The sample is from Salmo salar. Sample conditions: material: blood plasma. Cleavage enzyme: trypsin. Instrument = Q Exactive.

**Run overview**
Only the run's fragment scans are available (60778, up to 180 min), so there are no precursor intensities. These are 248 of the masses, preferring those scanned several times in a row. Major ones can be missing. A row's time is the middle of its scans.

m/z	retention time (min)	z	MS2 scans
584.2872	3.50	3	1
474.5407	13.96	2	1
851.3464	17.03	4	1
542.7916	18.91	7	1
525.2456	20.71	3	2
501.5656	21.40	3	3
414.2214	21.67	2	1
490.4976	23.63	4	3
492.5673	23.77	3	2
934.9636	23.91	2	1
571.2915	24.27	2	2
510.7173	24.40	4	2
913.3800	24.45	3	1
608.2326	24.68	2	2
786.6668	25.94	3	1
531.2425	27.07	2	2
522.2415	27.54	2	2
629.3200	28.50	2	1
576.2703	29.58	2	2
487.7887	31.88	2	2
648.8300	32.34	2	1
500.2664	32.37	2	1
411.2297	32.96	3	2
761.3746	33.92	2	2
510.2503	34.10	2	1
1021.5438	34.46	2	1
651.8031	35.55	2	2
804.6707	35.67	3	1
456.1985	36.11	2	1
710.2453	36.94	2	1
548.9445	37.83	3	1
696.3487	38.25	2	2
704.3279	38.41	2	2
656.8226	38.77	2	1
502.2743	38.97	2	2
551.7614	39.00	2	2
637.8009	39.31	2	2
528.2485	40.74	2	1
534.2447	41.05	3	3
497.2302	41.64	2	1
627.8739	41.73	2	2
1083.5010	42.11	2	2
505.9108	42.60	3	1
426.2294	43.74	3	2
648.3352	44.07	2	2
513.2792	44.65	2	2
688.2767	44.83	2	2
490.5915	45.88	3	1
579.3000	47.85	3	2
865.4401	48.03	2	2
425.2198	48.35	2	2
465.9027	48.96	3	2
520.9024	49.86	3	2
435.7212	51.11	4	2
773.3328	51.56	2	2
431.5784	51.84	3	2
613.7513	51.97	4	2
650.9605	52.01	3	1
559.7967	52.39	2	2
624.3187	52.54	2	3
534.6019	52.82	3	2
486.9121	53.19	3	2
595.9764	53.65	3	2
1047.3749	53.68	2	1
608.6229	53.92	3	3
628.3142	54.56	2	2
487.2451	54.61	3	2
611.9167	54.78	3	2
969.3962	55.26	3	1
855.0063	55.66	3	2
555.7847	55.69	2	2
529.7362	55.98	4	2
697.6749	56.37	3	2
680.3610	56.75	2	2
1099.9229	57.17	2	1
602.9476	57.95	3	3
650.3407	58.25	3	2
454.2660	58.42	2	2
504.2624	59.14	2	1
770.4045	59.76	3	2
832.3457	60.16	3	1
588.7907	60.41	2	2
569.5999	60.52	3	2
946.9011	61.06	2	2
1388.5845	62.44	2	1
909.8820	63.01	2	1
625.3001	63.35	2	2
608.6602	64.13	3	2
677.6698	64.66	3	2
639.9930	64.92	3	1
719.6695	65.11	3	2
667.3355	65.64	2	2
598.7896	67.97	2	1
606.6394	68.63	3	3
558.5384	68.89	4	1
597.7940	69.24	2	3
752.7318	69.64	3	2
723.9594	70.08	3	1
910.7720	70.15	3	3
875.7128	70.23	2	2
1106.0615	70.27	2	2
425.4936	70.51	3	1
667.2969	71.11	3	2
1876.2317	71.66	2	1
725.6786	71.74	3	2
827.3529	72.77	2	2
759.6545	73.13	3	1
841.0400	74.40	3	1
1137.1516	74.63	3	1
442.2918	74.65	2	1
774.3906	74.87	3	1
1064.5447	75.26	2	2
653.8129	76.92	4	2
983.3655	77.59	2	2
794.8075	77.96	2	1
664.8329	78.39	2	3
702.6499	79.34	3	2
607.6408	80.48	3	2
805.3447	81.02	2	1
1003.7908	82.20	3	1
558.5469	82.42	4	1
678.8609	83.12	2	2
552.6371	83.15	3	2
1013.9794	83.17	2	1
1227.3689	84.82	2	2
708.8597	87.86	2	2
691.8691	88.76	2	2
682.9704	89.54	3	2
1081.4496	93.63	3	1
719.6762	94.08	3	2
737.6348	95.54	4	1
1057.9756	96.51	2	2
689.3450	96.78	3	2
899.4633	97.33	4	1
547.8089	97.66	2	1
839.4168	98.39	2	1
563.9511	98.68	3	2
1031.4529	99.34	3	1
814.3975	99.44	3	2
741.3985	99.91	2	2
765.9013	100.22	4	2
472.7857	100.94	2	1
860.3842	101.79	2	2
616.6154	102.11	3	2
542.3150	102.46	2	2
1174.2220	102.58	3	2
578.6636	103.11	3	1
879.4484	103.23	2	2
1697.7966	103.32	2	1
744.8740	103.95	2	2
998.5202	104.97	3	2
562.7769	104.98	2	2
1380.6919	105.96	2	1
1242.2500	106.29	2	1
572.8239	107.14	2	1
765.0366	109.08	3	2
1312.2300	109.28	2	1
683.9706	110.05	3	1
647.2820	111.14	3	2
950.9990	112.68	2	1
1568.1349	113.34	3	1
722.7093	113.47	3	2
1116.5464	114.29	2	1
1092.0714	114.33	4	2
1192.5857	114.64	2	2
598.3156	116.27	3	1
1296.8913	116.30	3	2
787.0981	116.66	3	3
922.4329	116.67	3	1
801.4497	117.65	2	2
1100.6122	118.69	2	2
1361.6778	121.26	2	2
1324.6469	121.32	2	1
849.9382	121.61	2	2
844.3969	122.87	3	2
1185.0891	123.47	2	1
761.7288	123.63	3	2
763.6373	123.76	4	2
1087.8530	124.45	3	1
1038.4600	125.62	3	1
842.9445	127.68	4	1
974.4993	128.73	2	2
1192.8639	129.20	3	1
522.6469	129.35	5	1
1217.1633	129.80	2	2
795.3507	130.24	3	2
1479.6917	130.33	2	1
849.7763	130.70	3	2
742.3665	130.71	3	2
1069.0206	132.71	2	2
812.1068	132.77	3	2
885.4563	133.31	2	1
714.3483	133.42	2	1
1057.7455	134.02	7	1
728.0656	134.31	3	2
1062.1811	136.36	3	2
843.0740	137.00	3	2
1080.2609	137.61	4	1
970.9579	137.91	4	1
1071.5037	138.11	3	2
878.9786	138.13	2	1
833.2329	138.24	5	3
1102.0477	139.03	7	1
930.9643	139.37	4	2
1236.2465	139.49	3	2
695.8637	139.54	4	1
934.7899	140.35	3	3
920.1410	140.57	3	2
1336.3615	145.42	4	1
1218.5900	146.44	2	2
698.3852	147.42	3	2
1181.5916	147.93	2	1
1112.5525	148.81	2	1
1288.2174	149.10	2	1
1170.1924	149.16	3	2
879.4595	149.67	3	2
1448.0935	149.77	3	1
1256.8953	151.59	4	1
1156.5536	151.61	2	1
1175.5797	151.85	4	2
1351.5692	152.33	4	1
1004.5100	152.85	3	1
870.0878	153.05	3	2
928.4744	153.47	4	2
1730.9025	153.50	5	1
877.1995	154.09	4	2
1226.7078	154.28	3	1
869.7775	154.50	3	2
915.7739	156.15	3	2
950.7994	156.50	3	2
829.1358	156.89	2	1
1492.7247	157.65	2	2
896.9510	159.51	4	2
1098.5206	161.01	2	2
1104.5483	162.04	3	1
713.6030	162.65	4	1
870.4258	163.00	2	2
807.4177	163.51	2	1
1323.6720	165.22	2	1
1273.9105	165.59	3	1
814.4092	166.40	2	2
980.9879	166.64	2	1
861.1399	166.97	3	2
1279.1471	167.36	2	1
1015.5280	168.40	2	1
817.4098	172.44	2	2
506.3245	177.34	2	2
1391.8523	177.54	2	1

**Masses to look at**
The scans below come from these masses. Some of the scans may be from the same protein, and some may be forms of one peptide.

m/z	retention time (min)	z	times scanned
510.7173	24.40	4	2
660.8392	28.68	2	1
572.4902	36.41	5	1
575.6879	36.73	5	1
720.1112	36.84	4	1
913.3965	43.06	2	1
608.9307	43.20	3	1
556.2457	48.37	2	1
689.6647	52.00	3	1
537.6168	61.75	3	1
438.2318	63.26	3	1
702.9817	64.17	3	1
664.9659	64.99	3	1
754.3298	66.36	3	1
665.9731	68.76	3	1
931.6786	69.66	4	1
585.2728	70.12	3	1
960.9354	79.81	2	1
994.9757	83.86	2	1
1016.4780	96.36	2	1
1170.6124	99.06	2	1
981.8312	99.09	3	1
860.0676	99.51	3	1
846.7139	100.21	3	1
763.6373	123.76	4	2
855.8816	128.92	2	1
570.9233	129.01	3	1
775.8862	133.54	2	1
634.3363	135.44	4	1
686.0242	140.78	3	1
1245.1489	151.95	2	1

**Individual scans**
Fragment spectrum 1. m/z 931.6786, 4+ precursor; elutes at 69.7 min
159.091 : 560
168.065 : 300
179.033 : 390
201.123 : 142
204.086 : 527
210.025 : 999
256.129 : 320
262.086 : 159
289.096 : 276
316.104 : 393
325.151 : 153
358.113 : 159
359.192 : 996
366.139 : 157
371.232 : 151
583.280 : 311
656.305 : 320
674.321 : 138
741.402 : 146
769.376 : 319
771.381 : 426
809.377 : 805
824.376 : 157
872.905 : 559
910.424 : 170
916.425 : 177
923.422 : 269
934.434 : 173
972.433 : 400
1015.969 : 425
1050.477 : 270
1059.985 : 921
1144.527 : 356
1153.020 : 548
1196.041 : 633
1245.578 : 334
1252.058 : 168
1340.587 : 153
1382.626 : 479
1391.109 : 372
Hits:
- GPTSMTVLGVTC(+57.02)QSWSAQSPHQHTSFTPESHPDK as its M+1 isotope (likely)
- GPTSMTVLGVTC(+57.02)Q(+0.98)SWSAQSPHQHTSFTPESHPDK (long shot)
Protein: Plasminogen (LOC106571394, A0A1S3MAB2), if the peptide is right
Assigned peaks for the leading candidate:
359.19	y3+
809.38	y7+
1196.04	y21++
159.09	imm. W
872.91	y15++
1382.63	y12+
1015.97	y18++
1144.53	y10+
1245.58	y11+
256.13	b3+
656.31	b7-H2O+
583.28	y5+
289.10	int. C(+57.02)Q
1050.48	y19-H2O++
916.43	y16++
910.42	y8+
262.09	int. TC(+57.02)
824.38	y14++
325.15	b4-H2O+
201.12	int. TV
674.32	b7+

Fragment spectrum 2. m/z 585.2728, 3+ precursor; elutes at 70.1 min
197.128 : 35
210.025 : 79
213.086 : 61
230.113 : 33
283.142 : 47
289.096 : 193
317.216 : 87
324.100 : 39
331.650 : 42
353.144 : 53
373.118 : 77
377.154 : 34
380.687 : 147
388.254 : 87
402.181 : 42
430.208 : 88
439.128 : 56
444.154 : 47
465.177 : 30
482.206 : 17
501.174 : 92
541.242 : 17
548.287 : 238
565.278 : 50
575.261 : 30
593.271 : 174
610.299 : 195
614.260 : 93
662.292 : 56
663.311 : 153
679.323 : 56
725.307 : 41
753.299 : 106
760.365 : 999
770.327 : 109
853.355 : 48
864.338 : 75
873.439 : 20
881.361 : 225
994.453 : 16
Hits:
- KWDYC(+57.02)QIPDC(+57.02)AGLK (near certain)
Protein: Plasminogen (LOC106571394, A0A1S3MAB2)
Assigned peaks:
760.37	y7+
548.29	y5+
881.36	b6+
289.10	int. C(+57.02)Q
593.27	b4+
663.31	y6+
380.69	y7++
753.30	b5+
614.26	int. PDC(+57.02)AGL
501.17	int. PDC(+57.02)AG
430.21	b3+
388.25	y4+
317.22	y3+
373.12	int. PDC(+57.02)
864.34	b6-NH3+
213.09	int. PD
439.13	int. DYC(+57.02)
565.28	a4+
444.15	int. PDC(+57.02)A
402.18	int. C(+57.02)QI
725.31	a5+
324.10	int. YC(+57.02)
377.15	b5++
465.18	int. WDY
575.26	b4-H2O+
873.44	y8+
994.45	b7+

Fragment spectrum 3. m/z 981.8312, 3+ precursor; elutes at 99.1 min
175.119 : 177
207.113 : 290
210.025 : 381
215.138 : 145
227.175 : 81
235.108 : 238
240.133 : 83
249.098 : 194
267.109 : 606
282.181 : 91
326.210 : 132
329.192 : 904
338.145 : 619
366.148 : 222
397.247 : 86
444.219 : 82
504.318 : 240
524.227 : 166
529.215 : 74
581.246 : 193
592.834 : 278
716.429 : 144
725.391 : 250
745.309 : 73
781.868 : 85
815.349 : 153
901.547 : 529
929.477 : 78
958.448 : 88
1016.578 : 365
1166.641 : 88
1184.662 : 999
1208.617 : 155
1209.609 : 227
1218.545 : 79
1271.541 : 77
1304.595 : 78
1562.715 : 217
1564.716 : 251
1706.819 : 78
Hits:
- SFMYIEKDQEC(+57.02)LTIPAN(+0.98)GKIESVLR as its M+1 isotope (very likely)
Protein: Plasminogen (LOC106571394, A0A1S3MAB2)
Assigned peaks:
1184.66	y11+
901.55	y8+
1016.58	y9+
207.11	a2+
592.83	y11++
235.11	b2+
366.15	b3+
175.12	y1+
716.43	y6+
282.18	int. IPA
1166.64	y11-H2O+
529.22	b4+

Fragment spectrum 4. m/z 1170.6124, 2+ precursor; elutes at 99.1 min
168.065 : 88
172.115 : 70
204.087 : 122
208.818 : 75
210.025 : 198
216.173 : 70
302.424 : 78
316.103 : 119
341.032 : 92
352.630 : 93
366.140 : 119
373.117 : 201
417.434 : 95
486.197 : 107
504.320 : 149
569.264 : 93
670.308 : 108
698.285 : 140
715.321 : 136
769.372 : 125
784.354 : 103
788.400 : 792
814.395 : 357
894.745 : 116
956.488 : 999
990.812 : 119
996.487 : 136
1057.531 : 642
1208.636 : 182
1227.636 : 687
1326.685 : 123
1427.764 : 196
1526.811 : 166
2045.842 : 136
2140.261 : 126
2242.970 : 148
Hits:
- VLDSADNVVTVGITPAPDC(+57.02)IVGK (very likely)
Protein: protein-glutamine gamma-glutamyltransferase (F13A, C0H9Z9)
Assigned peaks:
956.49	y9+
788.40	y7+
1227.64	y12+
1057.53	y10+
814.40	b8+
373.12	int. PDC(+57.02)
1427.76	y14+
1526.81	y15+
698.29	b7-NH3+
715.32	b7+
996.49	b10-H2O+
1326.69	y13+
486.20	int. PDC(+57.02)I

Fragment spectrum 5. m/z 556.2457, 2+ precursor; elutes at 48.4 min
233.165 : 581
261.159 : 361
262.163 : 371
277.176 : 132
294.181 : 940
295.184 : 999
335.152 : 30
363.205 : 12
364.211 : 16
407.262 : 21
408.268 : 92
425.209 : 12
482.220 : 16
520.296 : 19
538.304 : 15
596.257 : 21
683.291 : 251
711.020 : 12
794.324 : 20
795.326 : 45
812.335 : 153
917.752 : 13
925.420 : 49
Hits:
- ADLESNFC(+57.02)R (very likely)
Protein: Plasminogen (LOC106571394, A0A1S3MAB2)
Assigned peaks:
683.29	y5+
812.34	y6+
925.42	y7+
335.15	y2+
596.26	y4+
794.32	y6-H2O+
482.22	y3+

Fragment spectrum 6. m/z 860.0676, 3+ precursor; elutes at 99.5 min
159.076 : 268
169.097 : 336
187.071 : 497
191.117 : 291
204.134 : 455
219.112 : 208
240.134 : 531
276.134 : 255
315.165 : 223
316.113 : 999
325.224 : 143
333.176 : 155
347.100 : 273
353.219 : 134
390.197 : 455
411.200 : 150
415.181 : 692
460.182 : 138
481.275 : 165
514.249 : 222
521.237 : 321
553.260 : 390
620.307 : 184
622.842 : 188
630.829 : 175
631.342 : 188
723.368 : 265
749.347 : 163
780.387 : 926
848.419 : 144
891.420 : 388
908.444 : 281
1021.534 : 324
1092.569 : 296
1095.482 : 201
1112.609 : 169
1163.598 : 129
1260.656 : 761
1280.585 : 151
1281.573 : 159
Hits:
- DAEVVC(+57.02)GELGC(+57.02)GAPAALQGGLYGEGK (near certain)
Protein: Scavenger receptor cysteine-rich type 1 protein M130 isoform X1 (LOC106570622, A0A1S3M5V7)
Assigned peaks:
316.11	b3+
780.39	y8+
1260.66	y13+
415.18	b4+
240.13	int. APA
187.07	b2+
204.13	y2+
390.20	y4+
553.26	y5+
891.42	y9-NH3+
169.10	int. AP
1021.53	y10+
1092.57	y11+
908.44	y9+
347.10	int. C(+57.02)GE
159.08	a2+
723.37	y7+
315.17	y3-H2O+
514.25	b5+
630.83	y13++
481.28	int. PAALQ
333.18	y3+
460.18	int. C(+57.02)GEL
353.22	int. PAAL
1163.60	y12+
Likely co-fragmented peptide: AFGYSVDMVEVGMEGK (2+), giving b2+ 219.11, b3+ 276.13, y5+ 521.24, y6+ 620.31, y7+ 749.35, y8+ 848.42, y12+ 1280.59

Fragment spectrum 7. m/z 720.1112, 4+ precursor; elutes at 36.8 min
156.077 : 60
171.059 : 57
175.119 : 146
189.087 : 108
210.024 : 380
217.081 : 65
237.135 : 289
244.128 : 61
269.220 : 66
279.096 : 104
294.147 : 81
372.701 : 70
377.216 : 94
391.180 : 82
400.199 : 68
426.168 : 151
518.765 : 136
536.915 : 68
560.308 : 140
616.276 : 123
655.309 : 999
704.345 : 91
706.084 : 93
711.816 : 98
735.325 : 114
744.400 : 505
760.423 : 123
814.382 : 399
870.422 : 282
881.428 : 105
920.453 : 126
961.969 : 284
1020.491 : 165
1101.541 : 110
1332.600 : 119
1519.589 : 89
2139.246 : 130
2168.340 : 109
Hits:
- SKRPSAYM(+15.99)VVLGTHTEGGNEPSKQER as its M+3 isotope (long shot)
- SKRPSAYM(+15.99)VVLGTHTEGGN(+0.98)EPSKQER as its M+2 isotope (long shot)
Protein: Plasminogen (LOC106571394, A0A1S3MAB2), if the peptide is right
Assigned peaks for the leading candidate:
744.40	y6+
870.42	y16++
175.12	y1+
560.31	y4+
518.77	b9++
1101.54	y10+
372.70	y6++

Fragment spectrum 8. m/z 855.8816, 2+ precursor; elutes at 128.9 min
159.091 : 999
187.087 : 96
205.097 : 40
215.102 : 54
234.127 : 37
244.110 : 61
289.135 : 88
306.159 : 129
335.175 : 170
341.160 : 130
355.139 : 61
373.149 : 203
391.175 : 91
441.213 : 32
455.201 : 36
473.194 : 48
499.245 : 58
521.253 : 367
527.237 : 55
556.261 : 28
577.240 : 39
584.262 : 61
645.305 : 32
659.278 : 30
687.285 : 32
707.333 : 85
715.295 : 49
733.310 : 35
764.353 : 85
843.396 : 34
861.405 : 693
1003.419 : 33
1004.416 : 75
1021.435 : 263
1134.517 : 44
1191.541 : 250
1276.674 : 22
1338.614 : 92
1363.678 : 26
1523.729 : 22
Hits:
- GEWFGLC(+57.02)PGWWGMK (near certain)
Protein: Scavenger receptor cysteine-rich type 1 protein M130 isoform X1 (LOC106570622, A0A1S3M5V7)
Assigned peaks:
159.09	imm. W
861.41	y7+
521.25	y4+
1021.44	y8+
1191.54	y10+
373.15	b3+
335.18	y3+
341.16	int. PGW
1338.61	y11+
391.18	int. WFG
707.33	y5+
764.35	y6+
244.11	int. GW
584.26	int. PGWWG
355.14	b3-H2O+
527.24	int. PGWW
715.30	int. PGWWGM
1134.52	y9+
205.10	int. FG
577.24	b5+

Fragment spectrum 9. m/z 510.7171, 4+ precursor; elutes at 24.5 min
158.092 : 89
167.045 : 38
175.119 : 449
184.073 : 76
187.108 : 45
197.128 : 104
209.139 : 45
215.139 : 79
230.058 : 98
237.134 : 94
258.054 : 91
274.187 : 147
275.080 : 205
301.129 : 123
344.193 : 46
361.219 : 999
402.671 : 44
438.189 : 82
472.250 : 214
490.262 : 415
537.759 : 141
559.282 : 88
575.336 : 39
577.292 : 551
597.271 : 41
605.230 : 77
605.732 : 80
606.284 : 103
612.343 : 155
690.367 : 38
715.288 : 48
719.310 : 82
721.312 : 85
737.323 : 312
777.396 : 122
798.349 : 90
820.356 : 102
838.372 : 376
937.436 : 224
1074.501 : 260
Hits:
- NC(+57.02)NGGYYHHVTC(+57.02)SESVR (near certain)
Protein: Scavenger receptor cysteine-rich type 1 protein M130 isoform X1 (LOC106570622, A0A1S3M5V7)
Assigned peaks:
361.22	y3+
577.29	y5+
175.12	y1+
490.26	y4+
838.37	y7+
737.32	y6+
1074.50	y9+
937.44	y8+
472.25	y4-H2O+
275.08	b2+
274.19	y2+
301.13	int. YH
606.28	y10++
820.36	y7-H2O+
237.13	int. HV
258.05	b2-NH3+
158.09	y1-NH3+
559.28	y5-H2O+
438.19	int. YHH
719.31	y6-H2O+
344.19	y3-NH3+
209.14	int. HV-CO
187.11	int. SV
597.27	y10-H2O++

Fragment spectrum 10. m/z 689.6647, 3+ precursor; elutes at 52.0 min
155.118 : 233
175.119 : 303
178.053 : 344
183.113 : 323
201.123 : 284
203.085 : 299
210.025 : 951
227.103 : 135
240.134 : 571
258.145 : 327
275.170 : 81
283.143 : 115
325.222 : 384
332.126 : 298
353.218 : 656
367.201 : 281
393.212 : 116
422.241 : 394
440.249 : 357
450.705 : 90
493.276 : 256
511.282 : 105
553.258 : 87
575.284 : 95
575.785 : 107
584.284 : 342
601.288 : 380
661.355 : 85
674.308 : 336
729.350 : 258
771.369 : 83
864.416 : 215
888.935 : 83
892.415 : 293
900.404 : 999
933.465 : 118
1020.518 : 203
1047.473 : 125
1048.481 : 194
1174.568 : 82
Hits:
- RDITDQYKFPEGSPEER (very likely)
Protein: protein-glutamine gamma-glutamyltransferase (F13A, C0H9Z9)
Assigned peaks:
900.40	y8+
601.29	b5+
674.31	y6+
175.12	y1+
892.42	b7+
729.35	b6+
864.42	a7+
1020.52	b8+
1047.47	y9+
575.79	b9-H2O++ M+1
575.28	b9-H2O++
450.71	y8++

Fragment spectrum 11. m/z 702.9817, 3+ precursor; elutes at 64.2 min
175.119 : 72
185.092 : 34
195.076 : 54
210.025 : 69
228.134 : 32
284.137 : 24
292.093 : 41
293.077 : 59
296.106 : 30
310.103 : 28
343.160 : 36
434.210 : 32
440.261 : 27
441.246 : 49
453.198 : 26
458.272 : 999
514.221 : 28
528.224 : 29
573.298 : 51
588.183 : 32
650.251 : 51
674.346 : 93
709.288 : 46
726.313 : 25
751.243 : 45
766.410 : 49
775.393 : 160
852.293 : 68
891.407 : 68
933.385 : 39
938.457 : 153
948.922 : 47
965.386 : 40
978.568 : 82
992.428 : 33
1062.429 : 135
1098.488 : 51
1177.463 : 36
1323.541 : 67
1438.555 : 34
Hits:
- NPDGDRAPWC(+57.02)YTTDPSVR (very likely)
Protein: Plasminogen (LOC106571394, A0A1S3MAB2)
Assigned peaks:
458.27	y4+
775.39	y7+
938.46	y8+
674.35	y6+
175.12	y1+
195.08	b2-NH3+
1098.49	y9+
573.30	y5+
441.25	y4-NH3+
709.29	b7-NH3+
185.09	int. PS
992.43	b9-NH3+
310.10	b3-NH3+
440.26	y4-H2O+
726.31	b7+
284.14	int. PW

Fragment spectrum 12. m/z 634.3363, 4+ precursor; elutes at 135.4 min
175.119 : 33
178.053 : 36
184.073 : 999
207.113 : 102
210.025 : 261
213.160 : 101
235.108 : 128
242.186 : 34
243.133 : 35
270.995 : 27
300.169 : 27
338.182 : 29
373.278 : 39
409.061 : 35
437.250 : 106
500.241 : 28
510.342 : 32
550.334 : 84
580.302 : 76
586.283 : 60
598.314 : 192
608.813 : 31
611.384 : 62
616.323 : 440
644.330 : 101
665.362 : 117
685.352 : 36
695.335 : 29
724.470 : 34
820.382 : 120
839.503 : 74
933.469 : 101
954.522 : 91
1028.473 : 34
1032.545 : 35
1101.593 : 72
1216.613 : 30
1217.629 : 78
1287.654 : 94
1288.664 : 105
Hits:
- SFLKNDDLVIVADFDDLTHLLK as its M+3 isotope (very likely)
Protein: Meprin A subunit (mep1a.2, A0A1S3MAL5)
Assigned peaks:
235.11	b2+
820.38	b7+
1288.66	y11+ M+1
207.11	a2+
644.33	y11++
933.47	b8+
1287.65	y11+
954.52	y8+
839.50	y7+
1101.59	y9+
611.38	y5+
373.28	y3+
685.35	y12-NH3++
1032.55	b9+
724.47	y6+
242.19	y2-H2O+
510.34	y4+
608.81	y10++
1216.61	y10+

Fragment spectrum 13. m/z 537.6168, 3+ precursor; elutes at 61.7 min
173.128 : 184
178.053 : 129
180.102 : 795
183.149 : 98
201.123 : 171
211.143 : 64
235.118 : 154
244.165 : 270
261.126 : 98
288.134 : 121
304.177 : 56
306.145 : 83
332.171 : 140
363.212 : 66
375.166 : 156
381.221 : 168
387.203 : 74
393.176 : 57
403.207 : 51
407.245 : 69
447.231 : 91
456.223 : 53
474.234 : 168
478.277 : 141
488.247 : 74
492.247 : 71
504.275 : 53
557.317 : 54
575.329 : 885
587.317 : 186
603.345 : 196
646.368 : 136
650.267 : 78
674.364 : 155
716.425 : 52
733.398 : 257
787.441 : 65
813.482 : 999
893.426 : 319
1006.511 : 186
Hits:
- LSGFTVIC(+57.02)SAPPHPK (near certain)
Protein: Scavenger receptor cysteine-rich type 1 protein M130 isoform X1 (LOC106570622, A0A1S3M5V7)
Assigned peaks:
575.33	y5+
893.43	y8+
244.17	y2+
733.40	y7+
587.32	b6-H2O+
1006.51	y9+
173.13	a2+
201.12	b2+
381.22	y3+
474.23	int. TVIC(+57.02)
235.12	int. PH
478.28	y4+
332.17	int. PPH
646.37	y6+
288.13	int. GFT-H2O
306.15	int. GFT
387.20	b4-H2O+
488.25	b5-H2O+
363.21	y3-H2O+
393.18	int. SGFT
403.21	int. APPH
Likely co-fragmented peptide: LM(+15.99)PIVETVR (2+), giving b2+ 261.13, y4+ 504.28, y5+ 603.35, y6+ 716.43, y7+ 813.48

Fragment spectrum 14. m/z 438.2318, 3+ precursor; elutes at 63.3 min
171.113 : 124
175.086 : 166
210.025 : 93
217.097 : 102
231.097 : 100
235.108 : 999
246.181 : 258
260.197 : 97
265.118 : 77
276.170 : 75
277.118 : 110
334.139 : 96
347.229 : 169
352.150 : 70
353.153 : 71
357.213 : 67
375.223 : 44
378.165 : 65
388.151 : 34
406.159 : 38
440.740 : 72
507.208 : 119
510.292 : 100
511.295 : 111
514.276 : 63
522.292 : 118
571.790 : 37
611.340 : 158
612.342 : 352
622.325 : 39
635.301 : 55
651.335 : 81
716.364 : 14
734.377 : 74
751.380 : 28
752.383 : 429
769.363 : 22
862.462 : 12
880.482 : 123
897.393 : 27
Hits:
- AVDFKTEFEVK (near certain)
Protein: Scavenger receptor cysteine-rich type 1 protein M130 isoform X1 (LOC106570622, A0A1S3M5V7)
Assigned peaks:
752.38	y6+
246.18	y2+
171.11	b2+
880.48	y7+
507.21	int. TEFE
522.29	y4+
651.34	y5+
734.38	y6-H2O+
440.74	y7++
357.21	y3-H2O+
378.17	int. TEF
514.28	y8++
375.22	y3+
406.16	int. EFE
571.79	y9++
388.15	int. EFE-H2O
862.46	y7-H2O+

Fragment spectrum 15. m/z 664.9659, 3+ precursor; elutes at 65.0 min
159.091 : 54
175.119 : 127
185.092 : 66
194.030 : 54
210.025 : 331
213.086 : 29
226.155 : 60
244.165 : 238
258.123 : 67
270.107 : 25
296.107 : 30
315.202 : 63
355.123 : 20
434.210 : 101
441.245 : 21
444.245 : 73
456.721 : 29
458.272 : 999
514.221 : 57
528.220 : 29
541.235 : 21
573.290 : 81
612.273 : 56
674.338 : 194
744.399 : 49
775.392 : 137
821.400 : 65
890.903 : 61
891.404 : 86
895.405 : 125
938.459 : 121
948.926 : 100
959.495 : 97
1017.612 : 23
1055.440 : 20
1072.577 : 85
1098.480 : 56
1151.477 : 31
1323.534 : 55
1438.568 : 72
Against scan 11, this peptide measures about 114.05 Da lighter. The peaks in common include that scan's y1+, y4+, y5+, y6+, y7+, y8+ and y9+. Moved by the same mass: that scan's b7+ to 612.27 (b6+ here).
Hits:
- PDGDRAPWC(+57.02)YTTDPSVR (near certain)
Protein: Plasminogen (LOC106571394, A0A1S3MAB2)
Assigned peaks:
458.27	y4+
674.34	y6+
775.39	y7+
175.12	y1+
895.41	b8+
938.46	y8+
891.40	y15++ M+1
573.29	y5+
185.09	a2+
890.90	y15++
1098.48	y9+
612.27	b6+
159.09	imm. W
213.09	b2+
528.22	b9++
270.11	b3+
441.25	y4-NH3+
541.24	b5+
1055.44	b9+

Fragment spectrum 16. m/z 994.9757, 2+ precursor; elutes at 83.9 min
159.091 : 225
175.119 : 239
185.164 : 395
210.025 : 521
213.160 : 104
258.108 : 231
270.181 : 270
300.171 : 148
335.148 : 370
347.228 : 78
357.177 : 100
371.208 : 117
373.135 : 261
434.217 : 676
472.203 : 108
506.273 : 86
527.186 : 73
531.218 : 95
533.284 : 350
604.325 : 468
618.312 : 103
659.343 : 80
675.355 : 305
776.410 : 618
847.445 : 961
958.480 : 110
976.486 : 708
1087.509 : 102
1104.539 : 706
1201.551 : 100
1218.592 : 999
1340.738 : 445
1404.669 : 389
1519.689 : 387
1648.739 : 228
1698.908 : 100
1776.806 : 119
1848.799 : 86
Hits:
- IVGAEDWNQEATAAVVC(+57.02)R (near certain)
Protein: Scavenger receptor cysteine-rich type 1 protein M130 isoform X1 (LOC106570622, A0A1S3M5V7)
Assigned peaks:
1218.59	y11+
847.45	y8+
976.49	y9+
1104.54	y10+
434.22	y3+
776.41	y7+
604.33	y5+
185.16	a2+
1404.67	y12+
1519.69	y13+
335.15	y2+
533.28	y4+
675.36	y6+
270.18	b3+
373.14	int. GAED
175.12	y1+
258.11	int. QE
1648.74	y14+
159.09	imm. W
1776.81	y16+
958.48	y9-H2O+
213.16	b2+
1087.51	y10-NH3+
357.18	int. VGAE
1201.55	y11-NH3+

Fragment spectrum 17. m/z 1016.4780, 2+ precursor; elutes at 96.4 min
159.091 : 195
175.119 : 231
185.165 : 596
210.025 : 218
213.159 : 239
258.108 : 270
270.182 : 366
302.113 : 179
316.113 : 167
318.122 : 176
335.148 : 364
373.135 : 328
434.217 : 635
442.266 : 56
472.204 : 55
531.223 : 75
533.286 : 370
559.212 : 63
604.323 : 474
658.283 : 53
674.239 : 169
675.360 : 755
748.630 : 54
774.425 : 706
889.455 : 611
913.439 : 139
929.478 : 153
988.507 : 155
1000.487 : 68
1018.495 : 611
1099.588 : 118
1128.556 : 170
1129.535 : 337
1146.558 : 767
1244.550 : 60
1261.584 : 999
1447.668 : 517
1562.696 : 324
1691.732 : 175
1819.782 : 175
Hits:
- IVGAEDWDQEDVAAVVC(+57.02)R (near certain)
Protein: a variant or close relative of Scavenger receptor cysteine-rich type 1 protein M130 isoform X1 (LOC106570622, A0A1S3M5V7)
Assigned peaks:
1261.58	y11+
1146.56	y10+
675.36	y6+
774.43	y7+
434.22	y3+
1018.50	y9+
889.46	y8+
185.17	a2+
1447.67	y12+
604.32	y5+
533.29	y4+
270.18	b3+
335.15	y2+
1129.54	y10-NH3+
373.14	int. DQE
1562.70	y13+
258.11	int. QE
213.16	b2+
175.12	y1+
159.09	imm. W
302.11	int. DW
318.12	y2-NH3+
1691.73	y14+
1819.78	y16+
1128.56	y10-H2O+
316.11	int. AED
1000.49	y9-H2O+
559.21	int. WDQE
1244.55	y11-NH3+
472.20	int. QEDV

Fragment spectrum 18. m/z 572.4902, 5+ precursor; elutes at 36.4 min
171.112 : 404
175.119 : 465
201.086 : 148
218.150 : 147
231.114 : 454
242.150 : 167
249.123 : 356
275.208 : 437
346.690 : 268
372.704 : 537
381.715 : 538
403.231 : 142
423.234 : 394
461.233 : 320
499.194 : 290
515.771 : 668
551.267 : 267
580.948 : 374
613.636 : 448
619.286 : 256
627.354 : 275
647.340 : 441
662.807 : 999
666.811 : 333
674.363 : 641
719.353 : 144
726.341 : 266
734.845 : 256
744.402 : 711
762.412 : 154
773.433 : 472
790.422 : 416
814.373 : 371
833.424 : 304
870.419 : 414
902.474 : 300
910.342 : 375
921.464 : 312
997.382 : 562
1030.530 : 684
Hits:
- SKRPSAYMVVLGTHTEGGNEPSKQER (very likely)
Protein: Plasminogen (LOC106571394, A0A1S3MAB2)
Assigned peaks:
744.40	y6+
372.70	y6++
175.12	y1+
613.64	y17+++
647.34	y5+
790.42	b7+
870.42	y16++
461.23	b8++
921.46	b8+
627.35	b6+
551.27	y10++
734.85	y13++

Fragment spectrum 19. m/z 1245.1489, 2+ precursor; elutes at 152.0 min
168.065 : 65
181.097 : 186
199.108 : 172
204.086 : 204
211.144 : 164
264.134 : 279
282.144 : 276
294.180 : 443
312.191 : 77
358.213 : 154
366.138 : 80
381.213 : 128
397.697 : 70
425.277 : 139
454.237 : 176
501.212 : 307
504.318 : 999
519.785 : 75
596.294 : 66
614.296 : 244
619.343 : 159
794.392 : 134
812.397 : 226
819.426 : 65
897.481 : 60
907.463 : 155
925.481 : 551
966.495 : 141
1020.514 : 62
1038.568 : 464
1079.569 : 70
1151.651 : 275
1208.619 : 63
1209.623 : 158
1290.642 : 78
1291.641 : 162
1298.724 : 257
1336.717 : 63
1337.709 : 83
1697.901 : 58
Hits: unassigned

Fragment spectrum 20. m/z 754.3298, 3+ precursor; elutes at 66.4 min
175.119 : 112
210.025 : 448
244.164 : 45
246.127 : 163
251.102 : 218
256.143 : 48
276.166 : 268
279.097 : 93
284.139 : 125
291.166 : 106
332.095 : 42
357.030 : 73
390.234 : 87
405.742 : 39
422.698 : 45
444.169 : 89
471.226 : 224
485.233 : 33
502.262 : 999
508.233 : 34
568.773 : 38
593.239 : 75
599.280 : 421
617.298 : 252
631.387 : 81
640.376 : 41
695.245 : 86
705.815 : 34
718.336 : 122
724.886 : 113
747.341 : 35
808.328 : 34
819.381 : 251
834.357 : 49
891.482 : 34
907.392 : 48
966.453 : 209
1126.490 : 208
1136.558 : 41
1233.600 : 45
Hits:
- NPDHEKMPWC(+57.02)FTTDPETR (near certain)
Protein: Plasminogen (LOC106571394, A0A1S3MAB2)
Assigned peaks:
502.26	y4+
599.28	y5-H2O+
276.17	y2+
819.38	y7+
966.45	y8+
1126.49	y9+
284.14	int. PW
718.34	y6+
175.12	y1+
444.17	int. PWC(+57.02)
834.36	b7-H2O+
256.14	int. PW-CO
485.23	y4-NH3+

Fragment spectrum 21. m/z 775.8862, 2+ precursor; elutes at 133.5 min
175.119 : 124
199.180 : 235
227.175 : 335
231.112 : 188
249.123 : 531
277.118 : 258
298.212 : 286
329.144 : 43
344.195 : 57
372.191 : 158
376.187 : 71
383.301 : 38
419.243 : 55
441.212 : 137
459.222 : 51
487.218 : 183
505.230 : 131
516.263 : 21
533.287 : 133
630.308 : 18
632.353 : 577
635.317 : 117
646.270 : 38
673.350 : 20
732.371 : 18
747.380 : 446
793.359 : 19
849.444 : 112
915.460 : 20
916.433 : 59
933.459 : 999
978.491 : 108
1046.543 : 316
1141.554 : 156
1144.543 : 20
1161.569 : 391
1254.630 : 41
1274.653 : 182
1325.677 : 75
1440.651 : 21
Hits:
- EFLDIWDVNMLR (near certain)
Protein: protein-glutamine gamma-glutamyltransferase (F13A, C0H9Z9)
Assigned peaks:
933.46	y7+
632.35	y5+
249.12	a2+
747.38	y6+
1161.57	y9+
1046.54	y8+
277.12	b2+
487.22	b4-H2O+
1274.65	y10+
372.19	b3-H2O+
533.29	y4+
505.23	b4+
175.12	y1+
376.19	int. FLD
916.43	y7-NH3+
419.24	y3+
329.14	int. DVN
516.26	y4-NH3+
1144.54	y9-NH3+

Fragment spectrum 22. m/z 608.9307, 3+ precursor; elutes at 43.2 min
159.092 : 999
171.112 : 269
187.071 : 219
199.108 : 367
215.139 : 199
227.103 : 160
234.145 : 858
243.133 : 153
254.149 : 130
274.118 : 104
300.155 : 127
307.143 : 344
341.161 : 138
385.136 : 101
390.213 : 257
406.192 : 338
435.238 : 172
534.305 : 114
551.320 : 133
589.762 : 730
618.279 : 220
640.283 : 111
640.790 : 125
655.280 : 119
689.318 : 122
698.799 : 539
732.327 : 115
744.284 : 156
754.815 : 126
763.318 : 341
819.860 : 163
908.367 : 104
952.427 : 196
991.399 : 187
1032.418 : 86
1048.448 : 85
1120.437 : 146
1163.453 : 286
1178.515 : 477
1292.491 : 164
Hits:
- ADLESNFC(+57.02)RNPDGDSK (near certain)
Protein: Plasminogen (LOC106571394, A0A1S3MAB2)
Assigned peaks:
234.15	y2+
698.80	y12++
763.32	y13++
406.19	y4+
618.28	y6+
187.07	b2+
819.86	y14++
300.16	b3+
754.82	y13-NH3++
655.28	y11++
385.14	int. PDGD
1048.45	y9+

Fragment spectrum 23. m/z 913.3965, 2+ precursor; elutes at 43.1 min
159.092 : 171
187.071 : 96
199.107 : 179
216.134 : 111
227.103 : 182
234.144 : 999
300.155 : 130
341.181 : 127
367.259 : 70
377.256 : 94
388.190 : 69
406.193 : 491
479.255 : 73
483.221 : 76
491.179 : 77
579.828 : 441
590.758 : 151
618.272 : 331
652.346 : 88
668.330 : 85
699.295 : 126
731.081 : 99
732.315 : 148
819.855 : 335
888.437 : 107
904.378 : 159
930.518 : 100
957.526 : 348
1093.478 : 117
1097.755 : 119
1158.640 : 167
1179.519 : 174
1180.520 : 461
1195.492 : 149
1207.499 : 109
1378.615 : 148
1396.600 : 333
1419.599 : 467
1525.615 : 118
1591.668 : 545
Hits:
- ADLESNFC(+57.02)RNPDGDSK as its M+1 isotope (very likely)
Protein: Plasminogen (LOC106571394, A0A1S3MAB2)
Assigned peaks:
234.14	y2+
1591.67	b14+
406.19	y4+
1419.60	b12+
1180.52	a10+ M+1
819.86	y14++
1396.60	y12+
618.27	y6+
1179.52	a10+
904.38	precursor-NH3++
732.32	y7+
300.16	b3+
1525.62	y13+
1093.48	b9+
216.13	y2-H2O+
1207.50	b10+
187.07	b2+
388.19	y4-H2O+

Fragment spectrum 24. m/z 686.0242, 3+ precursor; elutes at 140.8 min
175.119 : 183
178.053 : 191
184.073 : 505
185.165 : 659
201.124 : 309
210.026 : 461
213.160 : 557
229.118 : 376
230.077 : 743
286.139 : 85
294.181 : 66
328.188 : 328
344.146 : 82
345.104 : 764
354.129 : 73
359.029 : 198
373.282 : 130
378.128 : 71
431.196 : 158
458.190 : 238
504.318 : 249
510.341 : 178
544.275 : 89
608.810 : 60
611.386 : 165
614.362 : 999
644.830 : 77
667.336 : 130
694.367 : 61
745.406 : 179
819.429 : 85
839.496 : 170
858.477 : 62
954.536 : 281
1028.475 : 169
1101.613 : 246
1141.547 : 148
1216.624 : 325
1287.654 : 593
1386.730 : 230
Hits:
- NDDLVIVADFDDLTHLLK (near certain)
Protein: Meprin A subunit (mep1a.2, A0A1S3MAL5)
Assigned peaks:
345.10	b3+
230.08	b2+
1287.65	y11+
328.19	int. DLV
1216.62	y10+
954.54	y8+
458.19	b4+
1386.73	y12+
510.34	y4+
839.50	y7+
611.39	y5+
373.28	y3+
286.14	int. VAD
344.15	int. DDL
378.13	int. DFD
608.81	y10++

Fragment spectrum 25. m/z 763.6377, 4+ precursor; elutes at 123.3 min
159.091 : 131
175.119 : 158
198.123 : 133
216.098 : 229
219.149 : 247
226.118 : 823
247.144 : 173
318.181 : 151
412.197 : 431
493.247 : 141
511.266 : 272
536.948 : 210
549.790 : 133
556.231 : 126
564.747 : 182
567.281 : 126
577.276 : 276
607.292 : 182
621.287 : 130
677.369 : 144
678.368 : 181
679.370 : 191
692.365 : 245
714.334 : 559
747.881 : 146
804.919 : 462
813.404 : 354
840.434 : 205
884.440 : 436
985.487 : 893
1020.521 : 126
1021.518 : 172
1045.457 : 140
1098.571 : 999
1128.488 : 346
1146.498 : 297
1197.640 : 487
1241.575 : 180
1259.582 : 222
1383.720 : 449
Hits:
- TNTGIHFC(+57.02)GGTLIAPQWVLTAVHC(+57.02)LER (near certain)
Protein: Plasminogen (LOC106571394, A0A1S3MAB2)
Assigned peaks:
1098.57	y9+
985.49	y8+
226.12	int. PQ
714.33	y5+
1197.64	y10+
804.92	y13++
1383.72	y11+
884.44	y7+
412.20	int. PQW
813.40	y6+
1128.49	b11-H2O+
1146.50	b11+
577.28	y4+
511.27	int. PQWV
692.37	y11++
216.10	b2+
1259.58	b12+
536.95	y13+++
840.43	y14++
564.75	b11-H2O++
1241.58	b12-H2O+
175.12	y1+
747.88	y12-NH3++
493.25	y8++
1045.46	b10+
549.79	y9++
198.12	int. PQ-CO
159.09	imm. W
621.29	b12-H2O++

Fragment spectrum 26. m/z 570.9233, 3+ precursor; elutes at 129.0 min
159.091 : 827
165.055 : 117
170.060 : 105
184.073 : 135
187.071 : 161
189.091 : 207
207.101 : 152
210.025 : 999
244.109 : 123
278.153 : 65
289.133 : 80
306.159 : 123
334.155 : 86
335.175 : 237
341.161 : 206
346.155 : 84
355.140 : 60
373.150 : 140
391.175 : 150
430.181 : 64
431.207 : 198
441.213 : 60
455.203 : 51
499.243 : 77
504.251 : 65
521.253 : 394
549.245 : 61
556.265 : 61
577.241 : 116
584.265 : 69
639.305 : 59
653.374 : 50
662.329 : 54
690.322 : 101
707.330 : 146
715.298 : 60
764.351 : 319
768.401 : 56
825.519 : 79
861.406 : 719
The same neutral mass as scan 8, in a different charge state and at about the same time. The peaks in common include that scan's b3+, b5+, y3+, y4+, y5+, y6+ and y7+.
Hits:
- GEWFGLC(+57.02)PGWWGMK (near certain)
Protein: Scavenger receptor cysteine-rich type 1 protein M130 isoform X1 (LOC106570622, A0A1S3M5V7)
Assigned peaks:
159.09	imm. W
861.41	y7+
521.25	y4+
764.35	y6+
335.18	y3+
341.16	int. PGW
431.21	y7++
187.07	b2+
391.18	int. WFG
707.33	y5+
373.15	b3+
306.16	int. WF-CO
244.11	int. GW
577.24	b5+
690.32	b6+
334.16	int. WF
584.27	int. PGWWG
278.15	y2+
549.25	a5+
715.30	int. PGWWGM
355.14	b3-H2O+
662.33	a6+

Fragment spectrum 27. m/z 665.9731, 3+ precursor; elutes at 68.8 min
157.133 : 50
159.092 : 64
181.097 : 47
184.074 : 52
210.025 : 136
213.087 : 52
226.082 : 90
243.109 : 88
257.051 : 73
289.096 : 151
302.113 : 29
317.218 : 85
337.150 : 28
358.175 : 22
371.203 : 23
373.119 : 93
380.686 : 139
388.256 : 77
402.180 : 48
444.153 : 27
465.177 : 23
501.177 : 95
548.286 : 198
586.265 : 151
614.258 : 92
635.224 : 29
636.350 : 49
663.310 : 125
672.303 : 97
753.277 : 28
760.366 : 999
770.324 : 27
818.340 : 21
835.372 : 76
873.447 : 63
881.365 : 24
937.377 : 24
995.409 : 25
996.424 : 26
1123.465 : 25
Compared with scan 2, this peptide measures about 242.10 Da heavier. Shared peaks include scan 2's y3+, y4+, y5+, y6+, y7+, y7++ and y8+. Shifted by that mass: that scan's b3+ to 672.30 (b5+ here), b4+ to 835.37 (b6+ here), b5+ to 995.41 (b7+ here), b6+ to 1123.47 (b8+ here).
Hits:
- NQKWDYC(+57.02)QIPDC(+57.02)AGLK (near certain)
Protein: Plasminogen (LOC106571394, A0A1S3MAB2)
Assigned peaks:
760.37	y7+
548.29	y5+
289.10	int. C(+57.02)Q
380.69	y7++
663.31	y6+
672.30	b5+
501.18	int. PDC(+57.02)AG
373.12	int. PDC(+57.02)
614.26	int. PDC(+57.02)AGL
226.08	b2-NH3+
243.11	b2+
317.22	y3+
388.26	y4+
835.37	b6+
159.09	imm. W
873.45	y8+
213.09	int. PD
402.18	int. C(+57.02)QI
302.11	int. WD
444.15	int. PDC(+57.02)A
1123.47	b8+
995.41	b7+
465.18	int. WDY
371.20	b3+
818.34	b6-NH3+

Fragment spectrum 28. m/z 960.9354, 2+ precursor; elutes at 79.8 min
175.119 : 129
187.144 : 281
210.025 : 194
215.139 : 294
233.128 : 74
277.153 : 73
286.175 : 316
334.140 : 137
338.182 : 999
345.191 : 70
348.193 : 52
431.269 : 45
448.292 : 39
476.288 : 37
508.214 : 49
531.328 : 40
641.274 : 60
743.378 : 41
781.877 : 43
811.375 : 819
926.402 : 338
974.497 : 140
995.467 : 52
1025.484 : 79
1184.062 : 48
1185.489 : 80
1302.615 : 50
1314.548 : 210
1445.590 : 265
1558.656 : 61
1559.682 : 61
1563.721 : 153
Hits:
- KAYLMEC(+57.02)VN(+0.98)GIGMDYR (near certain)
Protein: Plasminogen (LOC106571394, A0A1S3MAB2)
Assigned peaks:
338.18	y2+
811.38	y7+
926.40	y8+
1445.59	y12+
1314.55	y11+
175.12	y1+
1185.49	y10+
1025.48	y9+
277.15	int. YL
345.19	b3-H2O+
1558.66	y13+
641.27	y5+
995.47	b8+
348.19	int. AYL
448.29	a4+
476.29	b4+

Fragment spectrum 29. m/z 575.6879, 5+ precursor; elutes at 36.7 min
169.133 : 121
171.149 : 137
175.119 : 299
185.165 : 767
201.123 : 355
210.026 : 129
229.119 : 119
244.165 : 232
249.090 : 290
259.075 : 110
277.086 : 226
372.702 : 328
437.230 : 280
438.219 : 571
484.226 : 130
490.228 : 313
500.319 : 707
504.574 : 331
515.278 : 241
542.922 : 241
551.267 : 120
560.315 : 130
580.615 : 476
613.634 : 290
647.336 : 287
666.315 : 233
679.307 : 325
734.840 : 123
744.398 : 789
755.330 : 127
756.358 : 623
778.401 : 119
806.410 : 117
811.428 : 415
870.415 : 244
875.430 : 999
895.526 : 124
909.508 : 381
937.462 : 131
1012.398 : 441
Compared with scan 18, the neutral mass is about 15.99 Da heavier. The peaks in common include scan 18's y1+, y5+, y6+, y6++, y10++, y13++, y16++ and y17+++. Moved by the same mass: scan 18's b8+ to 937.46.
Hits:
- SKRPSAYM(+15.99)VVLGTHTEGGNEPSKQER (very likely)
Protein: Plasminogen (LOC106571394, A0A1S3MAB2)
Assigned peaks:
744.40	y6+
580.62	y16+++
372.70	y6++
490.23	y13+++
175.12	y1+
613.63	y17+++
647.34	y5+
437.23	y7++
870.42	y16++
515.28	b14+++
542.92	y15+++
666.32	y12++
937.46	b8+
560.32	y4+
734.84	y13++
551.27	y10++

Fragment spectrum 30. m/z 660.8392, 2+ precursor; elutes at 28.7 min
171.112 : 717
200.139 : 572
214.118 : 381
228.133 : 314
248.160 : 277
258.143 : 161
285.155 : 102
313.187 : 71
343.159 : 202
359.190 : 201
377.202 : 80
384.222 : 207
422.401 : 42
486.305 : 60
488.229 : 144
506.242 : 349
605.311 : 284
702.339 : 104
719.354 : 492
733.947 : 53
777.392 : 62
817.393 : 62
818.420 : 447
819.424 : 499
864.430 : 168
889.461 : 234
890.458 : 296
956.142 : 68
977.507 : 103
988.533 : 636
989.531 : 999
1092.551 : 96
Hits: no peptide assigned

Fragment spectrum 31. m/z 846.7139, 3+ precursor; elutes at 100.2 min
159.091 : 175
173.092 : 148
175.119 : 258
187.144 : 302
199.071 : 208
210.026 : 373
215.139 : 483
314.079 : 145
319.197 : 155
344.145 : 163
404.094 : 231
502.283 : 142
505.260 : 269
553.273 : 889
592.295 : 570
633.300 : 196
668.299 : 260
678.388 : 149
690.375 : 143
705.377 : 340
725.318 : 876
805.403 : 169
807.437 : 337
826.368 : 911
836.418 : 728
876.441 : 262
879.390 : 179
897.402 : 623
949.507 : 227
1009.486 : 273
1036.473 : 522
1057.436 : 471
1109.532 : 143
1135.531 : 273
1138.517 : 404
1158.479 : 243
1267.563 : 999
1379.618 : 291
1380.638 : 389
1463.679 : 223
Hits:
- C(+39.99)TSEPPRVVEELTC(+57.02)ATGDGSAYR (likely)
Protein: Plasminogen (LOC106571394, A0A1S3MAB2), if the peptide is right
Assigned peaks:
1267.56	b11+
826.37	y8+
553.27	y5+
725.32	y7+
897.40	y9+
215.14	int. LT
1057.44	y10+
1138.52	b10+
1380.64	b12+
187.14	int. LT-CO
1009.49	b9+
668.30	y6+
175.12	y1+
1158.48	y11+
1463.68	b13-H2O+
879.39	y9-H2O+
678.39	int. PPRVVE
173.09	int. AT
314.08	b3-H2O+

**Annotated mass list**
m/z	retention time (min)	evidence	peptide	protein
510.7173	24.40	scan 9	NC(+57.02)NGGYYHHVTC(+57.02)SESVR	Scavenger receptor cysteine-rich type 1 protein M130 isoform X1 (A0A1S3M5V7)
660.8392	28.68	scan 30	unlabelled	-
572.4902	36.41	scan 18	SKRPSAYMVVLGTHTEGGNEPSKQER	Plasminogen (A0A1S3MAB2)
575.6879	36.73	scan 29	SKRPSAYM(+15.99)VVLGTHTEGGNEPSKQER	Plasminogen (A0A1S3MAB2)
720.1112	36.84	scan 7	SKRPSAYM(+15.99)VVLGTHTEGGNEPSKQER as its M+3 isotope (only a guess)	Plasminogen (A0A1S3MAB2), if the peptide is right
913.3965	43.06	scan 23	ADLESNFC(+57.02)RNPDGDSK as its M+1 isotope	Plasminogen (A0A1S3MAB2)
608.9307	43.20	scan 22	ADLESNFC(+57.02)RNPDGDSK	Plasminogen (A0A1S3MAB2)
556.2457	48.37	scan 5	ADLESNFC(+57.02)R	Plasminogen (A0A1S3MAB2)
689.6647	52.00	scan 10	RDITDQYKFPEGSPEER	F13A
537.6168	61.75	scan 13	LSGFTVIC(+57.02)SAPPHPK	Scavenger receptor cysteine-rich type 1 protein M130 isoform X1 (A0A1S3M5V7)
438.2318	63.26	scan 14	AVDFKTEFEVK	Scavenger receptor cysteine-rich type 1 protein M130 isoform X1 (A0A1S3M5V7)
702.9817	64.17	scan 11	NPDGDRAPWC(+57.02)YTTDPSVR	Plasminogen (A0A1S3MAB2)
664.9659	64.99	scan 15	PDGDRAPWC(+57.02)YTTDPSVR	Plasminogen (A0A1S3MAB2)
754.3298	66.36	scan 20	NPDHEKMPWC(+57.02)FTTDPETR	Plasminogen (A0A1S3MAB2)
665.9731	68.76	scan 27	NQKWDYC(+57.02)QIPDC(+57.02)AGLK	Plasminogen (A0A1S3MAB2)
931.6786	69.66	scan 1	GPTSMTVLGVTC(+57.02)QSWSAQSPHQHTSFTPESHPDK as its M+1 isotope (uncertain)	Plasminogen (A0A1S3MAB2), if the peptide is right
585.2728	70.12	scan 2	KWDYC(+57.02)QIPDC(+57.02)AGLK	Plasminogen (A0A1S3MAB2)
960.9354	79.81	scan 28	KAYLMEC(+57.02)VN(+0.98)GIGMDYR	Plasminogen (A0A1S3MAB2)
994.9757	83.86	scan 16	IVGAEDWNQEATAAVVC(+57.02)R	Scavenger receptor cysteine-rich type 1 protein M130 isoform X1 (A0A1S3M5V7)
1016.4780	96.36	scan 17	IVGAEDWDQEDVAAVVC(+57.02)R	a variant or close relative of Scavenger receptor cysteine-rich type 1 protein M130 isoform X1 (A0A1S3M5V7)
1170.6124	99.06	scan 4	VLDSADNVVTVGITPAPDC(+57.02)IVGK	F13A
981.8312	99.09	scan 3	SFMYIEKDQEC(+57.02)LTIPAN(+0.98)GKIESVLR as its M+1 isotope	Plasminogen (A0A1S3MAB2)
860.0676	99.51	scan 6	DAEVVC(+57.02)GELGC(+57.02)GAPAALQGGLYGEGK	Scavenger receptor cysteine-rich type 1 protein M130 isoform X1 (A0A1S3M5V7)
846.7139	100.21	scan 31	C(+39.99)TSEPPRVVEELTC(+57.02)ATGDGSAYR (uncertain)	Plasminogen (A0A1S3MAB2), if the peptide is right
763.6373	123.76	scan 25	TNTGIHFC(+57.02)GGTLIAPQWVLTAVHC(+57.02)LER	Plasminogen (A0A1S3MAB2)
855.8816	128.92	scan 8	GEWFGLC(+57.02)PGWWGMK	Scavenger receptor cysteine-rich type 1 protein M130 isoform X1 (A0A1S3M5V7)
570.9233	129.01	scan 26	GEWFGLC(+57.02)PGWWGMK	Scavenger receptor cysteine-rich type 1 protein M130 isoform X1 (A0A1S3M5V7)
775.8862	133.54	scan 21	EFLDIWDVNMLR	F13A
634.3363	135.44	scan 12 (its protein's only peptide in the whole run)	SFLKNDDLVIVADFDDLTHLLK as its M+3 isotope	mep1a.2 (rests on one peptide)
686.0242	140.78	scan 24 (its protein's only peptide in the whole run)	NDDLVIVADFDDLTHLLK	mep1a.2 (rests on one peptide)
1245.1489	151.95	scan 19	unlabelled	-

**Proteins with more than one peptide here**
- Scans 2, 3, 5, 11, 15, 18, 20, 22, 23, 25, 27, 28 and 29: 11 peptides of Plasminogen (LOC106571394, A0A1S3MAB2). These scans cover residues 63-87, 97-112, 145-160, 326-343, 421-438, 546-561 and 595-647 of its 806 residues. Scans 1, 7 and 31 may belong here too.
- Scans 4, 10 and 21: 3 peptides of protein-glutamine gamma-glutamyltransferase (F13A, C0H9Z9). These scans cover residues 52-63, 142-164 and 484-500 of its 732 residues.
- Scans 6, 8, 9, 13, 14, 16, 17 and 26: 7 peptides of Scavenger receptor cysteine-rich type 1 protein M130 isoform X1 (LOC106570622, A0A1S3M5V7) or of its close relatives.
- Scans 12 and 24: 2 peptides of Meprin A subunit (mep1a.2, A0A1S3MAL5). These scans cover residues 574-595 of its 709 residues.